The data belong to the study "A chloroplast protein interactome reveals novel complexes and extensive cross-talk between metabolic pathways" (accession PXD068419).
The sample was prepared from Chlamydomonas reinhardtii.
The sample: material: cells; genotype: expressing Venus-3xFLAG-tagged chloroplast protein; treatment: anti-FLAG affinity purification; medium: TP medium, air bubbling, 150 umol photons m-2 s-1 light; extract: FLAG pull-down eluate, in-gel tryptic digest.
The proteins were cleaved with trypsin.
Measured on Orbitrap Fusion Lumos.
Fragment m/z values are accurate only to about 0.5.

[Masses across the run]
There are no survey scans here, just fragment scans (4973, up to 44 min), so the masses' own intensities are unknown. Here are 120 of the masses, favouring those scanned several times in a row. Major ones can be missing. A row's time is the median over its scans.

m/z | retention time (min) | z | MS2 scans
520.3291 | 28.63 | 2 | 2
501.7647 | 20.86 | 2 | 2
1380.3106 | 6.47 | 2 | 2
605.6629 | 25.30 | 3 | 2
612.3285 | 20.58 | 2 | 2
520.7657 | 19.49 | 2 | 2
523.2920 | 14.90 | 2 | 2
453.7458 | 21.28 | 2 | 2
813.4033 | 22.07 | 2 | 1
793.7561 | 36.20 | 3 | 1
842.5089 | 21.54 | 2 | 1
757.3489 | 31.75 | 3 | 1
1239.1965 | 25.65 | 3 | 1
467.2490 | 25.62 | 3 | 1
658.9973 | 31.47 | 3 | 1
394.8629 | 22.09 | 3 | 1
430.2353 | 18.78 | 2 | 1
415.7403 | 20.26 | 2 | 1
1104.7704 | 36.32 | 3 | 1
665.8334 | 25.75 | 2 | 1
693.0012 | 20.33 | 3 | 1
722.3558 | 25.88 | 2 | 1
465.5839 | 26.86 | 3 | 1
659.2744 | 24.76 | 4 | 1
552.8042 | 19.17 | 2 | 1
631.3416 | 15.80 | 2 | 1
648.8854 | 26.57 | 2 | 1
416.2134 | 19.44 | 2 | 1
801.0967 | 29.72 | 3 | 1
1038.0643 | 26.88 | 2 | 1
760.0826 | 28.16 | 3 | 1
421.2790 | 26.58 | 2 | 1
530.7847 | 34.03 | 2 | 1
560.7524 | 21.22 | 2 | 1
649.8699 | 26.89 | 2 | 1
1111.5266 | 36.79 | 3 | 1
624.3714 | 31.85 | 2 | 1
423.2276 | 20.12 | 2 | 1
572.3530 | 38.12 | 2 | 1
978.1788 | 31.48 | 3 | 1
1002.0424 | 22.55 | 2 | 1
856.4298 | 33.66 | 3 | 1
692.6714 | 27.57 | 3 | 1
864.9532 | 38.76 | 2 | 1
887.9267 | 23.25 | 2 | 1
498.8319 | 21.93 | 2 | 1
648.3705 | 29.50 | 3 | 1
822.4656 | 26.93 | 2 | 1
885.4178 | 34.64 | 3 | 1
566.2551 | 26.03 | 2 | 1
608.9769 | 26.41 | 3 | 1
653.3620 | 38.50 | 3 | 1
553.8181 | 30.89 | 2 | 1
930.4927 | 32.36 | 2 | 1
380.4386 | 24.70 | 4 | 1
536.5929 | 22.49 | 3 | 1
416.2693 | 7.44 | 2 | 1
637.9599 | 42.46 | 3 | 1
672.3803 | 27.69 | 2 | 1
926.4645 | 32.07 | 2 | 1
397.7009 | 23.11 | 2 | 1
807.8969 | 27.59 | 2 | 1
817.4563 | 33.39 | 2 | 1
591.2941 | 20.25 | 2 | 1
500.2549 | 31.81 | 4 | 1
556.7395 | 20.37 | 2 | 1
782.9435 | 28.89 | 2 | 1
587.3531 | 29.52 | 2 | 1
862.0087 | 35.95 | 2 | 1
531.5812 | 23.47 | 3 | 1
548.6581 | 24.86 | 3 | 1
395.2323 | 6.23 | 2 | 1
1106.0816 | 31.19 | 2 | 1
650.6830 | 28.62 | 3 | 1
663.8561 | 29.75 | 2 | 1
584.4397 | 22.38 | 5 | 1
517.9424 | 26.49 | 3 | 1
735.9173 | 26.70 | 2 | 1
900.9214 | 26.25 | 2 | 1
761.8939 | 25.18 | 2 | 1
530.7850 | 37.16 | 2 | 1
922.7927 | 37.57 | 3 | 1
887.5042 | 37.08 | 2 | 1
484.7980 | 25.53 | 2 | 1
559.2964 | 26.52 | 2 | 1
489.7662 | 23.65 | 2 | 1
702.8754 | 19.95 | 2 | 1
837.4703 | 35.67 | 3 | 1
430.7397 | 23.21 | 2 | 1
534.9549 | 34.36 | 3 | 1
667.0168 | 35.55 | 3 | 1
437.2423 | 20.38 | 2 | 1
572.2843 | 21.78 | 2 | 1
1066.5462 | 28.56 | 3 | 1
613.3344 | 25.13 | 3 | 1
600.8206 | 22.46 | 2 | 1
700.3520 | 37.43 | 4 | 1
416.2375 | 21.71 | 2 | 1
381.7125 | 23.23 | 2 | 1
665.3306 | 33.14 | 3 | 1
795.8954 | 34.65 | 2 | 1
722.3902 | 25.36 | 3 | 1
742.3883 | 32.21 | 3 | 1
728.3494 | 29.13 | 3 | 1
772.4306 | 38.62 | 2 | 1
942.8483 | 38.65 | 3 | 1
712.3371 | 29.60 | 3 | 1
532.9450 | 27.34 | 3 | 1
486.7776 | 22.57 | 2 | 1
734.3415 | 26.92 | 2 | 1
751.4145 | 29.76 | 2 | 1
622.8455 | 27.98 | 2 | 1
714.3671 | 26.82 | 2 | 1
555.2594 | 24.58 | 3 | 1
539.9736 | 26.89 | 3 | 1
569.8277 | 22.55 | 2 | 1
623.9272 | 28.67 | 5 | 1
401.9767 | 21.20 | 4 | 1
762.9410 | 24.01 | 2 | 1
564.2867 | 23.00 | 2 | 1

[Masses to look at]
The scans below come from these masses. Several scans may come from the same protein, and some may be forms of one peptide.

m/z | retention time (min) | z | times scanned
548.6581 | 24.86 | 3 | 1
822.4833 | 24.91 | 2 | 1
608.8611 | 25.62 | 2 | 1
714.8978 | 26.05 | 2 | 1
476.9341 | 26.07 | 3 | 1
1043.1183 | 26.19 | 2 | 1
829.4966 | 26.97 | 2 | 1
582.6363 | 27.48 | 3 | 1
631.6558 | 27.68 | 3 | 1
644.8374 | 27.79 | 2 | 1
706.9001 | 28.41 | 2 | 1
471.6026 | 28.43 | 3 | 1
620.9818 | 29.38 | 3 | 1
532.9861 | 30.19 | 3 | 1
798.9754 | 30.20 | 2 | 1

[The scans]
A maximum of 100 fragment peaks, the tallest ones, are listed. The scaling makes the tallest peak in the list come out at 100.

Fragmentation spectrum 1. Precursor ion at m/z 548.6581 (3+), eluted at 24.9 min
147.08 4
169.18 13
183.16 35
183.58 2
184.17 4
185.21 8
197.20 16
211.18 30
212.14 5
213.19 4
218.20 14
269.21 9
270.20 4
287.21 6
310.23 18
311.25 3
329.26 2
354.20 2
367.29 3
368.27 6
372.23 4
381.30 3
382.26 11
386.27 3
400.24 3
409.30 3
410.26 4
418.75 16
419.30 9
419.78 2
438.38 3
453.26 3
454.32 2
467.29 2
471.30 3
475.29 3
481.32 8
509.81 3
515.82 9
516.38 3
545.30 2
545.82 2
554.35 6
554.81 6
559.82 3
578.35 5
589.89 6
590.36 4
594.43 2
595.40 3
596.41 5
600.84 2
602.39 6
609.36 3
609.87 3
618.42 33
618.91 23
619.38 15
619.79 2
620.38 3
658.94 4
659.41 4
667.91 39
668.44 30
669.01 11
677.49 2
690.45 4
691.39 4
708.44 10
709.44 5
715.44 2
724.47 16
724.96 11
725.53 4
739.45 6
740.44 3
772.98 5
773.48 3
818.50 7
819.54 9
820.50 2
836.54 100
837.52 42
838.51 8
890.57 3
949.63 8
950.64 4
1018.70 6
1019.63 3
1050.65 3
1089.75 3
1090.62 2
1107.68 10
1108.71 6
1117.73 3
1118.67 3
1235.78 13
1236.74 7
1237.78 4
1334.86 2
Peak labels:
ion	m/z
y1+ +K	147.08
y2+ +A	218.20
y5+ +RVE	602.39
y6+ +H	739.45
y7+ +P	836.54
y7++	418.75
y8+ +I	949.63
y8++	475.29
y9+ +T	1050.65
y10+ +G	1107.68
y10++	554.35
y11++ +A	589.89
y12+ +G	1235.78
y12++	618.42
y13+ +V	1334.86
y13++	667.91
y14++ +L	724.47
y15++ +P	772.98
y15+++	515.82
b2+ +VP	197.20
b3+ +L	310.23
b4+ +V	409.30
b6++ +GA	269.21
b7+ +G	594.43
y3-H2O+	329.26
y7-H2O+	818.50
y7-NH3+	819.54
b8-H2O+	677.49
a2+	169.18
y7-NH3+ iso1	820.50
y7+ iso1	837.52
y8+ iso1	950.64
y10+ iso1	1108.71
y12+ iso1	1236.74
Top hit: VPLVGAGTIPHRVEAK (0.99)

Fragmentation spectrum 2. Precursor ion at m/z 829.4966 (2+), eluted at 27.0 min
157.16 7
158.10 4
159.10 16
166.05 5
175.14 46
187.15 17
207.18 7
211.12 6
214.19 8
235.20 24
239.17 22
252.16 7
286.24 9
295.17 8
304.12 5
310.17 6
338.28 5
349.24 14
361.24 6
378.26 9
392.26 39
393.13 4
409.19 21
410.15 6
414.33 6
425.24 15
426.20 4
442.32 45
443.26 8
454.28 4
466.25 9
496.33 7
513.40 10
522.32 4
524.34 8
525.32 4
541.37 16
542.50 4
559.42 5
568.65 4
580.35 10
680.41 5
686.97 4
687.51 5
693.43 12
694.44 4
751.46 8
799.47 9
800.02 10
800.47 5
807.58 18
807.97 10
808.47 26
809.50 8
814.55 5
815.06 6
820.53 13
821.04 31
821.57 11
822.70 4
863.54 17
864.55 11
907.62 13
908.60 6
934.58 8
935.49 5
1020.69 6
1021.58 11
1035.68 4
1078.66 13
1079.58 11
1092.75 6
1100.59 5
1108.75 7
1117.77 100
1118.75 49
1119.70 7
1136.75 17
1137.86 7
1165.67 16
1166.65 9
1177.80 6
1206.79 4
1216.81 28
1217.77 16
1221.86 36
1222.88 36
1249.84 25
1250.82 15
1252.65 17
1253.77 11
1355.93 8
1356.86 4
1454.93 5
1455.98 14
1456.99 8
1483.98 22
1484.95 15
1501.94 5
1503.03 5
Peak labels:
ion	m/z
y1+ +R	175.14
y3+ +PH	409.19
y4+ +I	522.32
y6+ +GT	680.41
y8+ +GA	808.47
y10+ +LV	1020.69
y11+ +P	1117.77
y11++	559.42
y12+ +V	1216.81
y13++ +R	686.97
b2+ +SV	187.15
b3+ +V	286.24
b4+ +R	442.32
b5+ +V	541.37
b11+	1035.68
b12+ +T	1136.75
b13+ +I	1249.84
b15+ +PH	1483.98
y1-H2O+	157.16
y2-NH3+	295.17
y3-NH3+	392.26
y11-NH3+	1100.59
y13-NH3+	1355.93
y14-NH3+	1454.93
b4-NH3+	425.24
b5-NH3+	524.34
a2+	159.10
a4+	414.33
a5+	513.40
a12+	1108.75
a13+	1221.86
b9+ or y9+	907.62
p-H2O++	820.53
y3-NH3+ iso1	393.13
y3+ iso1	410.15
b4-NH3+ iso1	426.20
b4+ iso1	443.26
b5+ iso1	542.50
y8+ iso1	809.50
y11+ iso1	1118.75
b12+ iso1	1137.86
y12+ iso1	1217.77
b13+ iso1	1250.82
y13-NH3+ iso1	1356.86
b15+ iso1	1484.95
Top hit: SVVRVPLVGAGTIPHR (0.99)

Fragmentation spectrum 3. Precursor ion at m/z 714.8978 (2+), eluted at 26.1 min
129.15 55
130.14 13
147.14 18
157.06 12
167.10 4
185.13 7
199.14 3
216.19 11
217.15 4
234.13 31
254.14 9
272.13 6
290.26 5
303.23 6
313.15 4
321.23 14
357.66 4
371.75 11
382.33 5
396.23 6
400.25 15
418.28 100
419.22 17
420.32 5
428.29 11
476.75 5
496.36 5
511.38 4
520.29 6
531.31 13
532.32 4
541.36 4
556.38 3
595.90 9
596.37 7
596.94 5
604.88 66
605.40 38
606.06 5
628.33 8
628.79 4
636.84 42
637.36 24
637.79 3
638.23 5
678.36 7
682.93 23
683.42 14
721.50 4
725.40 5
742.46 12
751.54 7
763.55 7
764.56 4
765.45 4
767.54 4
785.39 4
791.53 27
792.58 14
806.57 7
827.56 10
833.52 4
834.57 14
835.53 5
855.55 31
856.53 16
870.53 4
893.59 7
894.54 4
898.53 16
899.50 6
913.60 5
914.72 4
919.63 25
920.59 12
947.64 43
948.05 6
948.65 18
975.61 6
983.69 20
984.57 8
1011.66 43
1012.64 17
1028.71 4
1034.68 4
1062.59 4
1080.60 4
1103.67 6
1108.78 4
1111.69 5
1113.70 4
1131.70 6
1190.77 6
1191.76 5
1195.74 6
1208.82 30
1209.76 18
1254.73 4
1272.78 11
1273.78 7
Peak labels:
ion	m/z
y1+ +K	147.14
y2+ +S	234.13
y3+ +S	321.23
y4+ +P	418.28
y5+ +L	531.31
y8+ +RLL	913.60
y9+ +D	1028.71
y11+ +PM[Oxidation]	1272.78
y11++	636.84
b2+ +GV	157.06
b3+ +P	254.14
b7+	785.39
b8+ +L	898.53
b9+ +L	1011.66
b10+ +P	1108.78
b11+ +S	1195.74
y2-H2O+	216.19
y3-H2O+	303.23
y4-H2O+	400.25
a2+	129.15
a8+	870.53
y4+ iso1	419.22
y5+ iso1	532.32
b8+ iso1	899.50
b9+ iso1	1012.64
y11+ iso1	1273.78
Top hit: GVPM[Oxidation]DRLLLPSSK (0.99)

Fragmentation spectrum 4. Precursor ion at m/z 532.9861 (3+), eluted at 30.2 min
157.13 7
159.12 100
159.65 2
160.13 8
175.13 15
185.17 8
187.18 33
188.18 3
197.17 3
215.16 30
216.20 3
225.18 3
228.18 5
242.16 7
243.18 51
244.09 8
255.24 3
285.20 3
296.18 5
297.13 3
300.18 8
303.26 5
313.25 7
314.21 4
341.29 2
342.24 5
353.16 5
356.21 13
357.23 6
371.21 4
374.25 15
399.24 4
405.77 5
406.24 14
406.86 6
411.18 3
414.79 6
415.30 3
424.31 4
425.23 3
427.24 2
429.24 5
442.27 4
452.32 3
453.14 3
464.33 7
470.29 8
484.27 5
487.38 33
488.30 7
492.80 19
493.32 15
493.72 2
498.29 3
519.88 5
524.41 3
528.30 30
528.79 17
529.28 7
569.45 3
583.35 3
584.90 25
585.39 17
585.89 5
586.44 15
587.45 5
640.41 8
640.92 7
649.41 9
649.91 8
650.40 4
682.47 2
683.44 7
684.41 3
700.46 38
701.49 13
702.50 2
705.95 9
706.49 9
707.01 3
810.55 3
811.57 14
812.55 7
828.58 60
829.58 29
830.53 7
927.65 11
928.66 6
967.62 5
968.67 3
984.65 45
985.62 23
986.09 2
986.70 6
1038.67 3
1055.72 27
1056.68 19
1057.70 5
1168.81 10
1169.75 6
Peak labels:
ion	m/z
y1+ +R	175.13
y2+ +K	303.26
y3+ +A	374.25
y4+ +L	487.38
y5+ +V	586.44
y6+ +N	700.46
y7+ +Q	828.58
y7++	414.79
y8+ +V	927.65
y8++	464.33
y9+ +G	984.65
y9++	492.80
y10+ +A	1055.72
y10++	528.30
y11+ +L	1168.81
y11++	584.90
y12++ +E	649.41
y13++ +L	705.95
b2+ +SV	187.18
b3+ +L	300.18
b4+ +E	429.24
b4++	215.16
y1-H2O+	157.13
y2-H2O+	285.20
y3-H2O+	356.21
y5-NH3+	569.45
y6-H2O+	682.47
y6-NH3+	683.44
y12-H2O++	640.41
a2+	159.12
y4+ iso1	488.30
y5+ iso1	587.45
y6-NH3+ iso1	684.41
y6+ iso1	701.49
y7+ iso1	829.58
y8+ iso1	928.66
y9+ iso1	985.62
y10+ iso1	1056.68
y11+ iso1	1169.75
Top hit: SVLELAGVQNVLAKR (0.99)

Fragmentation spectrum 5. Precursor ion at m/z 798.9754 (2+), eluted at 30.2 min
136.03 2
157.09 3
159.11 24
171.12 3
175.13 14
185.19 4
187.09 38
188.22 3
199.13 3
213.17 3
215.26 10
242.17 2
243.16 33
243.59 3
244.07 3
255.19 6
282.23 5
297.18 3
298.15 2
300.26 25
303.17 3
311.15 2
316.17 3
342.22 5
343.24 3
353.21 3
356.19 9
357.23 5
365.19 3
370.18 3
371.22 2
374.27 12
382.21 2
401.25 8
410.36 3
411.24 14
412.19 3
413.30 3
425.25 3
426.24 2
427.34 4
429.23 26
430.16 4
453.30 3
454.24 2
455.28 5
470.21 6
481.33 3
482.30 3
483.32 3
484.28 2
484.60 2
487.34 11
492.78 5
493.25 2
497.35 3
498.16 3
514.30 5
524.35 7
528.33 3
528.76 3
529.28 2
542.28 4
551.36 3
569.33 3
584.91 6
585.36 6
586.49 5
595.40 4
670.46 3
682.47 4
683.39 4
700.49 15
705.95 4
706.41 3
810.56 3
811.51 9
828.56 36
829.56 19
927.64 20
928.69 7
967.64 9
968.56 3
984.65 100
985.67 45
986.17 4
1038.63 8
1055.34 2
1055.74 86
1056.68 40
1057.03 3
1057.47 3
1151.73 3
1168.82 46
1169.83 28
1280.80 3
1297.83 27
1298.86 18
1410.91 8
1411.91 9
Same neutral mass as scan 4, in a different charge state and at about the same time. The peaks in common include scan 4's y7+, y8+, y9+, y10+, y10++, y11+, y11++ and y13++.
Peak labels:
ion	m/z
y1+ +R	175.13
y2+ +K	303.17
y3+ +A	374.27
y4+ +L	487.34
y5+ +V	586.49
y6+ +N	700.49
y7+ +Q	828.56
y8+ +V	927.64
y9+ +G	984.65
y10+ +A	1055.74
y10++	528.33
y11+ +L	1168.82
y11++	584.91
y12+ +E	1297.83
y13+ +L	1410.91
y13++	705.95
b2+ +SV	187.09
b3+ +L	300.26
b4+ +E	429.23
b5+ +L	542.28
b7+ +AG	670.46
y6-H2O+	682.47
y7-H2O+	810.56
y7-NH3+	811.51
y9-NH3+	967.64
y10-NH3+	1038.63
y11-NH3+	1151.73
y12-NH3+	1280.80
b3-H2O+	282.23
b4-H2O+	411.24
b5-H2O+	524.35
b6-H2O+	595.40
a2+	159.11
a4+	401.25
a5+	514.30
a6+	585.36
b4-H2O+ iso1	412.19
b4+ iso1	430.16
y7+ iso1	829.56
y8+ iso1	928.69
y9-NH3+ iso1	968.56
y9+ iso1	985.67
y10+ iso1	1056.68
y11+ iso1	1169.83
y12+ iso1	1298.86
Top hit: SVLELAGVQNVLAKR (0.99)

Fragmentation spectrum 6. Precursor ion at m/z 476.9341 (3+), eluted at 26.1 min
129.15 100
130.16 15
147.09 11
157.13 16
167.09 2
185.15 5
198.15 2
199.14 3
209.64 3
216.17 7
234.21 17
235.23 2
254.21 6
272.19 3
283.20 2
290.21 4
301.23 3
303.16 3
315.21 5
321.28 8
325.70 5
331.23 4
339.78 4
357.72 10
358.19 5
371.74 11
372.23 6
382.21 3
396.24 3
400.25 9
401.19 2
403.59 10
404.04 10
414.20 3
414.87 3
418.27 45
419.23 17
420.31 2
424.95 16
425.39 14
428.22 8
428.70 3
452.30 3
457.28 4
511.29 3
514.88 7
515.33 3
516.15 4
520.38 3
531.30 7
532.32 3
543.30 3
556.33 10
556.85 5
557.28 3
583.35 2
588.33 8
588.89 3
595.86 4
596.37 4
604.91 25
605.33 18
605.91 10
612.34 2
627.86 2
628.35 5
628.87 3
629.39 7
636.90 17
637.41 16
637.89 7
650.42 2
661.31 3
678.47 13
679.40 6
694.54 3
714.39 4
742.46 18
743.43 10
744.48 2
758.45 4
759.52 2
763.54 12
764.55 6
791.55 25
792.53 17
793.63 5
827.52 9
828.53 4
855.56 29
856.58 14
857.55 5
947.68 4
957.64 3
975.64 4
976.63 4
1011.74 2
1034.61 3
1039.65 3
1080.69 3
The same neutral mass as scan 3, in a different charge state and at about the same time. Recurring here: that scan's b2+, b3+, y1+, y2+, y3+, y4+, y5+ and y11++.
Peak labels:
ion	m/z
y1+ +K	147.09
y2+ +S	234.21
y3+ +S	321.28
y4+ +P	418.27
y5+ +L	531.30
y9++	514.88
y11++ +PM[Oxidation]	636.90
y11+++	424.95
b2+ +GV	157.13
b3+ +P	254.21
b5+ +M[Oxidation]D	516.15
y2-H2O+	216.17
y4-H2O+	400.25
a2+ or y1-H2O+	129.15
y4+ iso1	419.23
y5+ iso1	532.32
Top hit: GVPM[Oxidation]DRLLLPSSK (0.99)

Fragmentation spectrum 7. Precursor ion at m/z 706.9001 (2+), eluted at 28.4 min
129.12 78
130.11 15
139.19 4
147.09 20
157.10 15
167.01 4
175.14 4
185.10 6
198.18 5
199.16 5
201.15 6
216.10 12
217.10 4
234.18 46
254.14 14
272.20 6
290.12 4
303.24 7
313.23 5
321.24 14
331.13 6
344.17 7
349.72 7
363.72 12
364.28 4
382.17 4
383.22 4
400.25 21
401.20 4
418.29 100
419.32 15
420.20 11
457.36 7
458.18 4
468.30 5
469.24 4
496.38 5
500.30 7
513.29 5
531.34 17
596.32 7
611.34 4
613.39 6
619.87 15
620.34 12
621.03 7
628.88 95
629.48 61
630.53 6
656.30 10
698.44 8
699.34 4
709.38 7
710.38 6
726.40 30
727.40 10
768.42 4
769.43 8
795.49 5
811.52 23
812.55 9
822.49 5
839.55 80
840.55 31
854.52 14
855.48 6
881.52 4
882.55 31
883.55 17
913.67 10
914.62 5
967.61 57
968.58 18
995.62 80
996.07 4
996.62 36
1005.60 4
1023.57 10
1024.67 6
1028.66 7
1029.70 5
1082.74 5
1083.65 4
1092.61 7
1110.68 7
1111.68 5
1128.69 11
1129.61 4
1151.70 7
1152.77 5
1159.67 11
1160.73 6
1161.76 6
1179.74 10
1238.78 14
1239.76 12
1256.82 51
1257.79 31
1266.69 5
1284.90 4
Relative to scan 6, this peptide measures about 15.99 Da lighter. Shared peaks include scan 6's b2+, b3+, y1+, y2+, y3+, y4+ and y5+. Shifted by that mass, divided by the ion's charge: scan 6's b5+ to 500.30, y11++ to 628.88.
Peak labels:
ion	m/z
y1+ +K	147.09
y2+ +S	234.18
y3+ +S	321.24
y4+ +P	418.29
y5+ +L	531.34
y8+ +RLL	913.67
y8++	457.36
y9+ +D	1028.66
y10+ +M	1159.67
y11+ +P	1256.82
y11++	628.88
b2+ +GV	157.10
b3+ +P	254.14
b5+ +MD	500.30
b6+ +R	656.30
b7+ +L	769.43
b8+ +L	882.55
b9+ +L	995.62
b10+ +P	1092.61
b11+ +S	1179.74
b12+ +S	1266.69
y2-H2O+	216.10
y3-H2O+	303.24
y4-H2O+	400.25
y5-H2O+	513.29
y11-H2O++	619.87
b2-H2O+	139.19
b11-H2O+	1161.76
a2+	129.12
a8+	854.52
a11+	1151.70
y11-H2O+ or a12+	1238.78
y4+ iso1	419.32
b8+ iso1	883.55
y8+ iso1	914.62
y9+ iso1	1029.70
y10+ iso1	1160.73
y11+ iso1	1257.79
Top hit: GVPMDRLLLPSSK (0.99)

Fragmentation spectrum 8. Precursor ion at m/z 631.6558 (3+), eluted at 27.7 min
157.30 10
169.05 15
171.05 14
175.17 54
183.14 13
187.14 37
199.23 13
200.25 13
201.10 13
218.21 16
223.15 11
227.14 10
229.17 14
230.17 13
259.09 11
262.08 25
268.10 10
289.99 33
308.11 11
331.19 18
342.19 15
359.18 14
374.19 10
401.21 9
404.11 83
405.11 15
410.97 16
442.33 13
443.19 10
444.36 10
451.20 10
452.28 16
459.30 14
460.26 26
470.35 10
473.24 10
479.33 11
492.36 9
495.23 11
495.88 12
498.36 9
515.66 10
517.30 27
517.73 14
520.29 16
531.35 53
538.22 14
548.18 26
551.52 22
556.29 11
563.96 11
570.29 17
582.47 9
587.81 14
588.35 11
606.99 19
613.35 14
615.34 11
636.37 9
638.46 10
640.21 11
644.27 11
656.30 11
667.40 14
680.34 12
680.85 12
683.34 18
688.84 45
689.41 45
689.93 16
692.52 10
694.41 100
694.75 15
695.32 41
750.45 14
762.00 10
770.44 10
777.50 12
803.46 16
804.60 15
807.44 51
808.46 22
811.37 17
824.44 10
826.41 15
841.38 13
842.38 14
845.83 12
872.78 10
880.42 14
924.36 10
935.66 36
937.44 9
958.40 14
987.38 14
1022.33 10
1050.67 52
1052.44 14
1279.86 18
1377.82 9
Peak labels:
ion	m/z
y1+ +R	175.17
y3+ +IA	359.18
y4+ +T	460.26
y5+ +A	531.35
y6+ +Y	694.41
y7+ +L	807.44
y8+ +Q	935.66
y9+ +D	1050.67
y11+ +TK	1279.86
y12++ +P	688.84
b2+ +C[Carbamidomethyl]E	289.99
b3+ +N	404.11
b4+ +L	517.30
b8+	958.40
b14++	824.44
y2-NH3+	229.17
y3-NH3+	342.19
y4-H2O+	442.33
b7-NH3+	826.41
a2+	262.08
b3+ iso1	405.11
y7+ iso1	808.46
Top hit: C[Carbamidomethyl]ENLPTKDQLYATIAR (0.99)

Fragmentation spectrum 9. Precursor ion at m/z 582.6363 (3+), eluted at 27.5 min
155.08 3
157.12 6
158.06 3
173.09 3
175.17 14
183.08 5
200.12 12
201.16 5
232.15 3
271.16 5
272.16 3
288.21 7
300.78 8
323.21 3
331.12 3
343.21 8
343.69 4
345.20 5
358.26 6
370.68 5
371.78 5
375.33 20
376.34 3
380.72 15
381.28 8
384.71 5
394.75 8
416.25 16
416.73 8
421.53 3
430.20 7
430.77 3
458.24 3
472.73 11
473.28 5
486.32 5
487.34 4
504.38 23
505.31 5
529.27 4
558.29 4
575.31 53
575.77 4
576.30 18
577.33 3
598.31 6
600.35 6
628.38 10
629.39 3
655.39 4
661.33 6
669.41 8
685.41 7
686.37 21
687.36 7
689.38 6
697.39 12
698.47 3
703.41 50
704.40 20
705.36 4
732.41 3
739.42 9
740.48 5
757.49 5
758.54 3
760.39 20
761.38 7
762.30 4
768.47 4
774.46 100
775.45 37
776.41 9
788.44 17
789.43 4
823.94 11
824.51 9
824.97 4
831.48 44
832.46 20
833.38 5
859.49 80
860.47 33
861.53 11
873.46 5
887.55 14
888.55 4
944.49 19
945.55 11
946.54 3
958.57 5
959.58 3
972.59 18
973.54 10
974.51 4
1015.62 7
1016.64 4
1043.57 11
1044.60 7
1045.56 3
Peak labels:
ion	m/z
y1+ +R	175.17
y3+ +SL	375.33
y4+ +E	504.38
y5+ +A	575.31
y6+ +Q	703.41
y7+ +A	774.46
y8+ +I	887.55
y9+ +A	958.57
y15++	823.94
b4+	458.24
b6+ +GL	628.38
b7+ +C[Carbamidomethyl]	788.44
b7++	394.75
b8+ +A	859.49
b9+ +I	972.59
b10+ +A	1043.57
y3-NH3+	358.26
y4-H2O+	486.32
y6-H2O+	685.41
y7-NH3+	757.49
a7+	760.39
b13++ or y6-NH3+	686.37
y3+ iso1	376.34
y4+ iso1	505.31
b6+ iso1	629.39
y6+ iso1	704.40
y7-NH3+ iso1	758.54
y7+ iso1	775.45
b7+ iso1	789.43
b8+ iso1	860.47
y8+ iso1	888.55
y9+ iso1	959.58
b9+ iso1	973.54
b10+ iso1	1044.60
Top hit: VSDRGLC[Carbamidomethyl]AIAQAESLR (0.99)

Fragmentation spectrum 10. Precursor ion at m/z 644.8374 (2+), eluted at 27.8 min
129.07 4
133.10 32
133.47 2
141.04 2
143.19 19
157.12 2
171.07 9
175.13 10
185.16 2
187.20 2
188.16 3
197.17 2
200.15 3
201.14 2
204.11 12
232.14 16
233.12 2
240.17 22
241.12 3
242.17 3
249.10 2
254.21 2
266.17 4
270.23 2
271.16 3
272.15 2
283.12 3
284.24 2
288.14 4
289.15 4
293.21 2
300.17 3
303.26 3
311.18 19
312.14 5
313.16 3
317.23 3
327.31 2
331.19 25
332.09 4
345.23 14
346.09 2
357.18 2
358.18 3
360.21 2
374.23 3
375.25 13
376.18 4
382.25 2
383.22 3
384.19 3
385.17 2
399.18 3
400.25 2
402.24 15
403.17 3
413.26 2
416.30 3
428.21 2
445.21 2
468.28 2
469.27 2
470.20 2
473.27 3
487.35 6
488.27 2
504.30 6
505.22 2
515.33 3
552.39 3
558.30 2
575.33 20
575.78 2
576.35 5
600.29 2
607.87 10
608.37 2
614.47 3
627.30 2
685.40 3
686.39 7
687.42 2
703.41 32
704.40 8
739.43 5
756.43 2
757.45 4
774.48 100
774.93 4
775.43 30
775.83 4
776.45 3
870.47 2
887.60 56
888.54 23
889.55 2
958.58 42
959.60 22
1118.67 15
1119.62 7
Relative to scan 9, this peptide measures about 457.23 Da lighter. Recurring here: that scan's y1+, y3+, y4+, y5+, y6+, y7+, y8+ and y9+. Shifted by that mass: that scan's b6+ to 171.07 (b2+ here), b7+ to 331.19 (b3+ here), b8+ to 402.24 (b4+ here), b9+ to 515.33 (b5+ here).
Peak labels:
ion	m/z
y1+ +R	175.13
y3+ +SL	375.25
y4+ +E	504.30
y5+ +A	575.33
y6+ +Q	703.41
y7+ +A	774.48
y8+ +I	887.60
y9+ +A	958.58
y10+ +C[Carbamidomethyl]	1118.67
b2+ +GL	171.07
b3+ +C[Carbamidomethyl]	331.19
b4+ +A	402.24
b5+ +I	515.33
y1-H2O+	157.12
y2-H2O+	270.23
y6-H2O+	685.40
y7-H2O+	756.43
y8-NH3+	870.47
b4-H2O+	384.19
a2+	143.19
a3+	303.26
a4+	374.23
y3+ iso1	376.18
b4+ iso1	403.17
y4+ iso1	505.22
y6+ iso1	704.40
y8+ iso1	888.54
y9+ iso1	959.60
y10+ iso1	1119.62
Top hit: GLC[Carbamidomethyl]AIAQAESLR (0.99)

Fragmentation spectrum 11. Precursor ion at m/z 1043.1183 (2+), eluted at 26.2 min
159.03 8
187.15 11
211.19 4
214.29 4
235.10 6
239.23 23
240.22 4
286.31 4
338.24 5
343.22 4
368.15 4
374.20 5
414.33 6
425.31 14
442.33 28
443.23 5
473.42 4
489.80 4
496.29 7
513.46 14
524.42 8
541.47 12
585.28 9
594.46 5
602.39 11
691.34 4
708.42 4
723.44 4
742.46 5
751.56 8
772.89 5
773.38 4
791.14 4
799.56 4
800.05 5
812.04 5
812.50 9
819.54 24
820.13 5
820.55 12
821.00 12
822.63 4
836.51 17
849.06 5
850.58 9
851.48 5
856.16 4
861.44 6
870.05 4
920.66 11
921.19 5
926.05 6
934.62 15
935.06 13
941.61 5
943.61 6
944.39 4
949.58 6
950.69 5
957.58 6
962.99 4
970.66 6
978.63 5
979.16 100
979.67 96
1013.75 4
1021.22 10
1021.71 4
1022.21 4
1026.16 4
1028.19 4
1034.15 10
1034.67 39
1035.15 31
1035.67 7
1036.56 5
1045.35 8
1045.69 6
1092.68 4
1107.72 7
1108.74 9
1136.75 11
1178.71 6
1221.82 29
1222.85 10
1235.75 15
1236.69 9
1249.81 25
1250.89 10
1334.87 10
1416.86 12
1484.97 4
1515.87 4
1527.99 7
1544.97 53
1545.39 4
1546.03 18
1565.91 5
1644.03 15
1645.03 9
Against scan 2, this peptide measures about 427.24 Da heavier. Recurring here: that scan's b2+, b3+, b4+, b5+, b11+, b12+ and b13+. Moved by the same mass: that scan's y1+ to 602.39 (y5+ here), y3+ to 836.51 (y7+ here), y4+ to 949.58 (y8+ here), y6+ to 1107.72 (y10+ here), y8+ to 1235.75 (y12+ here).
Peak labels:
ion	m/z
y5+	602.39
y7+ +PH	836.51
y8+ +I	949.58
y10+ +GT	1107.72
y11+ +A	1178.71
y12+ +G	1235.75
y13+ +V	1334.87
y15+ +PL	1544.97
y16+ +V	1644.03
b2+ +SV	187.15
b3+ +V	286.31
b4+ +R	442.33
b5+ +V	541.47
b7+ +PL	751.56
b8+ +V	850.58
b10+ +GA	978.63
b11+ +G	1035.67
b12+ +T	1136.75
b13+ +I	1249.81
b18++	934.62
y5-NH3+	585.28
y7-NH3+	819.54
y15-NH3+	1527.99
b4-NH3+	425.31
b5-NH3+	524.42
a4+	414.33
a5+	513.46
a7+	723.44
a12+	1108.74
a13+	1221.82
p-H2O++	1034.15
b4+ iso1	443.23
b8+ iso1	851.48
b11+ iso1	1036.56
y12+ iso1	1236.69
b13+ iso1	1250.89
y16+ iso1	1645.03
Top hit: SVVRVPLVGAGTIPHRVEAK (0.99)

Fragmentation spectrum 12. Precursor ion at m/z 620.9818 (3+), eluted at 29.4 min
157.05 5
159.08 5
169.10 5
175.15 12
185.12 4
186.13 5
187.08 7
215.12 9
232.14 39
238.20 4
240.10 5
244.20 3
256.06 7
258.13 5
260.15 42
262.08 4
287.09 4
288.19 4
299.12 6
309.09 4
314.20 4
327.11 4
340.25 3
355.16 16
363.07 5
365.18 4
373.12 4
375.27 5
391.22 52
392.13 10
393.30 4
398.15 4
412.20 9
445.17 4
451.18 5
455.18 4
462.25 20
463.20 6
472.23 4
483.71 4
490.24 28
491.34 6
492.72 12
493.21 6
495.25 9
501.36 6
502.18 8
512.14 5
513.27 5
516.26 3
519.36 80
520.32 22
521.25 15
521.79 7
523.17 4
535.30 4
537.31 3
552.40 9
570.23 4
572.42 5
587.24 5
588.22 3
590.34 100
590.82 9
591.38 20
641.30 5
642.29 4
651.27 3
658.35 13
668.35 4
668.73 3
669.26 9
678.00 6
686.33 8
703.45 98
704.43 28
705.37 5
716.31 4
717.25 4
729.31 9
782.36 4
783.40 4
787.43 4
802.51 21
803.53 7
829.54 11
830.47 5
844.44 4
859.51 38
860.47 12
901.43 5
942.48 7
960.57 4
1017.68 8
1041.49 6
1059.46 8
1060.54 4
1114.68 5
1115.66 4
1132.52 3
Peak labels:
ion	m/z
y1+ +R	175.15
y2+ +I	288.19
y3+ +S	375.27
y4+ +S	462.25
y5+ +G	519.36
y6+ +A	590.34
y7+ +L	703.45
y8+ +V	802.51
y9+ +G	859.51
y10+ +T	960.57
y11+ +G	1017.68
y12+ +D	1132.52
b2+ +C[Carbamidomethyl]V	260.15
b3+ +M	391.22
b4+ +V	490.24
b5+ +P	587.24
b6+ +A	658.35
b7+ +A	729.31
b8+ +D	844.44
b9+ +G	901.43
b11+ +TG	1059.46
b3-H2O+	373.12
b10-H2O++	492.72
b11-H2O+	1041.49
a2+	232.14
b3+ iso1	392.13
y4+ iso1	463.20
b4+ iso1	491.34
y5+ iso1	520.32
y7+ iso1	704.43
y8+ iso1	803.53
y9+ iso1	860.47
b11+ iso1	1060.54
Top hit: C[Carbamidomethyl]VMVPAADGTGVLAGSSIR (0.99)

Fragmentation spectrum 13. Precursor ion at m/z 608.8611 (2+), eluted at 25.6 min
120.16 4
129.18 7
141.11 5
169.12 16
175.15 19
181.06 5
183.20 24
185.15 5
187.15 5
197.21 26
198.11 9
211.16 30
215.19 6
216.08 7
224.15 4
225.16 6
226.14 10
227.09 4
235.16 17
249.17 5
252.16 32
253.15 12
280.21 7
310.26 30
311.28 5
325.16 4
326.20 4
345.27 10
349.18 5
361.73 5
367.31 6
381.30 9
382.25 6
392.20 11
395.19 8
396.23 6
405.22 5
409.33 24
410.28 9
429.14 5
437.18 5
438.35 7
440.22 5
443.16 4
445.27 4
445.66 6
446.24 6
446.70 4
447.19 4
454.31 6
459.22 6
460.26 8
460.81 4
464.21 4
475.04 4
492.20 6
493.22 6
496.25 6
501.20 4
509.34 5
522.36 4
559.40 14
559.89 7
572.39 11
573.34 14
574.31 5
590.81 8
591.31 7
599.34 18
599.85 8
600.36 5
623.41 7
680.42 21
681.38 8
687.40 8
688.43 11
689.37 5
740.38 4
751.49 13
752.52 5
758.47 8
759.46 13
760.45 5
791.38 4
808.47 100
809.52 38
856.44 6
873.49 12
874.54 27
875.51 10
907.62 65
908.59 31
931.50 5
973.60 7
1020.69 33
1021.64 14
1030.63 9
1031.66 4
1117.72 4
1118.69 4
Compared with scan 1, this peptide measures about 427.24 Da lighter. The peaks in common include that scan's b2+ and b3+. Moved by the same mass: that scan's y5+ to 175.15 (y1+ here), y8+ to 522.36 (y4+ here), y9+ to 623.41 (y5+ here), y10+ to 680.42 (y6+ here), y12+ to 808.47 (y8+ here).
Peak labels:
ion	m/z
y1+ +R	175.15
y4+ +IPH	522.36
y5+ +T	623.41
y6+ +G	680.42
y7+ +A	751.49
y8+ +G	808.47
y9+ +V	907.62
y9++	454.31
y10+ +L	1020.69
y11+ +P	1117.72
y11++	559.40
b2+ +VP	197.21
b3+ +L	310.26
y3-NH3+	392.20
a2+	169.12
a4+	381.30
a5+	438.35
a6+	509.34
b4+ or y3+	409.33
y6+ iso1	681.38
y7+ iso1	752.52
y8+ iso1	809.52
y9+ iso1	908.59
y10+ iso1	1021.64
Top hit: VPLVGAGTIPHR (0.99)

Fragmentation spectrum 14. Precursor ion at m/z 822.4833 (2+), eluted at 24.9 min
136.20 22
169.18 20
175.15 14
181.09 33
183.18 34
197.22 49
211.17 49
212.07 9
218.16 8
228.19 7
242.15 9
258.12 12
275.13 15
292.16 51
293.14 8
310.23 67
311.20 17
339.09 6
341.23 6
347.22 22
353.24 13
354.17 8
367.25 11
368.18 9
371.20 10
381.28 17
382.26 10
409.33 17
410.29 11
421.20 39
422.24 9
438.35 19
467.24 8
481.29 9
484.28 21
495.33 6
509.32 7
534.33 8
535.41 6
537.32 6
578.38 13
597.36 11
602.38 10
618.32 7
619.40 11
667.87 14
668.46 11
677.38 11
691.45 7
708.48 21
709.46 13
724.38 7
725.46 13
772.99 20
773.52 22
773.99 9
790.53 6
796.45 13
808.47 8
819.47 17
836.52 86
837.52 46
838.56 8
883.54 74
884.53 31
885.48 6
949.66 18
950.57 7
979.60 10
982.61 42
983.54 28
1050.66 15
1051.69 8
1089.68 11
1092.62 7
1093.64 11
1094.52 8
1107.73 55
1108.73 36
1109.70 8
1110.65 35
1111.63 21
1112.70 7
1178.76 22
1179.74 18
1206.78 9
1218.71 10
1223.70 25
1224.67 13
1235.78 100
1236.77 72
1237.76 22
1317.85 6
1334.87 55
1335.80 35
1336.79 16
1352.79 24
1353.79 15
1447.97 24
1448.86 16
The same neutral mass as scan 1, at another charge and at about the same time. Recurring here: scan 1's y8+, y9+, y10+, y12+, y12++, y13+, y14++ and y15++.
Peak labels:
ion	m/z
y2+ +AK	218.16
y3+ +E	347.22
y5+ +RV	602.38
y7+ +PH	836.52
y8+ +I	949.66
y9+ +T	1050.66
y10+ +G	1107.73
y11+ +A	1178.76
y12+ +G	1235.78
y12++	618.32
y13+ +V	1334.87
y14+ +L	1447.97
y14++	724.38
y15++ +P	772.99
b2+ +VP	197.22
b3+ +L	310.23
b4+ +V	409.33
b6+ +GA	537.32
b9+ +GTI	808.47
y10-H2O+	1089.68
y12-NH3+	1218.71
y13-NH3+	1317.85
b9-H2O+	790.53
a2+	169.18
a4+	381.28
a5+	438.35
a6+	509.32
y7+ iso1	837.52
y8+ iso1	950.57
y9+ iso1	1051.69
y10+ iso1	1108.73
y11+ iso1	1179.74
y12+ iso1	1236.77
y13+ iso1	1335.80
y14+ iso1	1448.86
Top hit: VPLVGAGTIPHRVEAK (0.99)

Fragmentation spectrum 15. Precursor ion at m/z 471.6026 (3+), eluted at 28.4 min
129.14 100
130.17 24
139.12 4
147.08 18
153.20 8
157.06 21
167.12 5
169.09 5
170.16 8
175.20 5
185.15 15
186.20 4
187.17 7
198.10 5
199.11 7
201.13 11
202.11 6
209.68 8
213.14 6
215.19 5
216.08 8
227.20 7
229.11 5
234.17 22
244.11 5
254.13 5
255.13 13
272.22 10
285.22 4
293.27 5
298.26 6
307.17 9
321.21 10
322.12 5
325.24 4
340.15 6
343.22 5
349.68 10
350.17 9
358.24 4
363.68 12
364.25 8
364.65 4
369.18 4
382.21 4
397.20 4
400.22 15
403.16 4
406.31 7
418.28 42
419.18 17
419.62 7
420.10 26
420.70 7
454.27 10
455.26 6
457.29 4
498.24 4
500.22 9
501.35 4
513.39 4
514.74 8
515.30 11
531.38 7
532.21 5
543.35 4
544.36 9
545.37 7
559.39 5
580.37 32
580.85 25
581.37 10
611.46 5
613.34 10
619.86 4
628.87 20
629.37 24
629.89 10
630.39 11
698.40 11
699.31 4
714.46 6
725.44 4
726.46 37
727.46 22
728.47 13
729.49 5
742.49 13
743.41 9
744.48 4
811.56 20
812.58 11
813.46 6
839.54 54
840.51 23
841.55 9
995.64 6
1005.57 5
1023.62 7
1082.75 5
The same neutral mass as scan 7, in a different charge state and at about the same time. Recurring here: that scan's b9+, y1+, y2+, y3+, y4+, y5+, y8++ and y11++.
Peak labels:
ion	m/z
y1+ +K	147.08
y2+ +S	234.17
y3+ +S	321.21
y4+ +P	418.28
y4++	209.68
y5+ +L	531.38
y8++ +RLL	457.29
y9++ +D	515.30
y10++ +M	580.37
y11++ +P	628.87
b2+ +GV	157.06
b3+ +P	254.13
b5+ +MD	500.22
b9+	995.64
y2-H2O+	216.08
y4-H2O+	400.22
b2-H2O+	139.12
a2+ or y1-H2O+	129.14
y4+ iso1	419.18
Top hit: GVPMDRLLLPSSK (0.99)

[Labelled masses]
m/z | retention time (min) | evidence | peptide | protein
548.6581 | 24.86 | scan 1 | VPLVGAGTIPHRVEAK | Uncharacterized protein (A8J8M5)
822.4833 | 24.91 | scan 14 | VPLVGAGTIPHRVEAK | Uncharacterized protein (A8J8M5)
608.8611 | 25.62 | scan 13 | VPLVGAGTIPHR | Uncharacterized protein (A8J8M5)
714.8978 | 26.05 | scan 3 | GVPM[Oxidation]DRLLLPSSK | Uncharacterized protein (A8J8M5)
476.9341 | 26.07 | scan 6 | GVPM[Oxidation]DRLLLPSSK | Uncharacterized protein (A8J8M5)
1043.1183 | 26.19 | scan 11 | SVVRVPLVGAGTIPHRVEAK | Uncharacterized protein (A8J8M5)
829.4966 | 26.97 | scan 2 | SVVRVPLVGAGTIPHR | Uncharacterized protein (A8J8M5)
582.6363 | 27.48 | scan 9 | VSDRGLC[Carbamidomethyl]AIAQAESLR | 40S ribosomal protein S3 (A0A2K3E2C7)
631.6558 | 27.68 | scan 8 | C[Carbamidomethyl]ENLPTKDQLYATIAR | Uncharacterized protein (A8HVP7)
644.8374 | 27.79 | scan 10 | GLC[Carbamidomethyl]AIAQAESLR | 40S ribosomal protein S3 (A0A2K3E2C7)
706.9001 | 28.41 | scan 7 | GVPMDRLLLPSSK | Uncharacterized protein (A8J8M5)
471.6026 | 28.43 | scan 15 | GVPMDRLLLPSSK | Uncharacterized protein (A8J8M5)
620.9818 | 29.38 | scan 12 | C[Carbamidomethyl]VMVPAADGTGVLAGSSIR | Uncharacterized protein (A8J8M5)
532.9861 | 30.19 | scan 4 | SVLELAGVQNVLAKR | Uncharacterized protein (A8J8M5)
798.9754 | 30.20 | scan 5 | SVLELAGVQNVLAKR | Uncharacterized protein (A8J8M5)

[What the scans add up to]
- Scans 1, 2, 3, 4, 5, 6, 7, 11, 12, 13, 14 and 15: 7 peptides of Uncharacterized protein (CHLRE_16g659950v5, A8J8M5). These scans cover residues 572-591, 597-630 and 661-673 of its 673 residues.
- Scans 9 and 10: 2 peptides of 40S ribosomal protein S3 (CHLRE_02g102250v5, A0A2K3E2C7). These scans cover residues 48-63 of its 187 residues.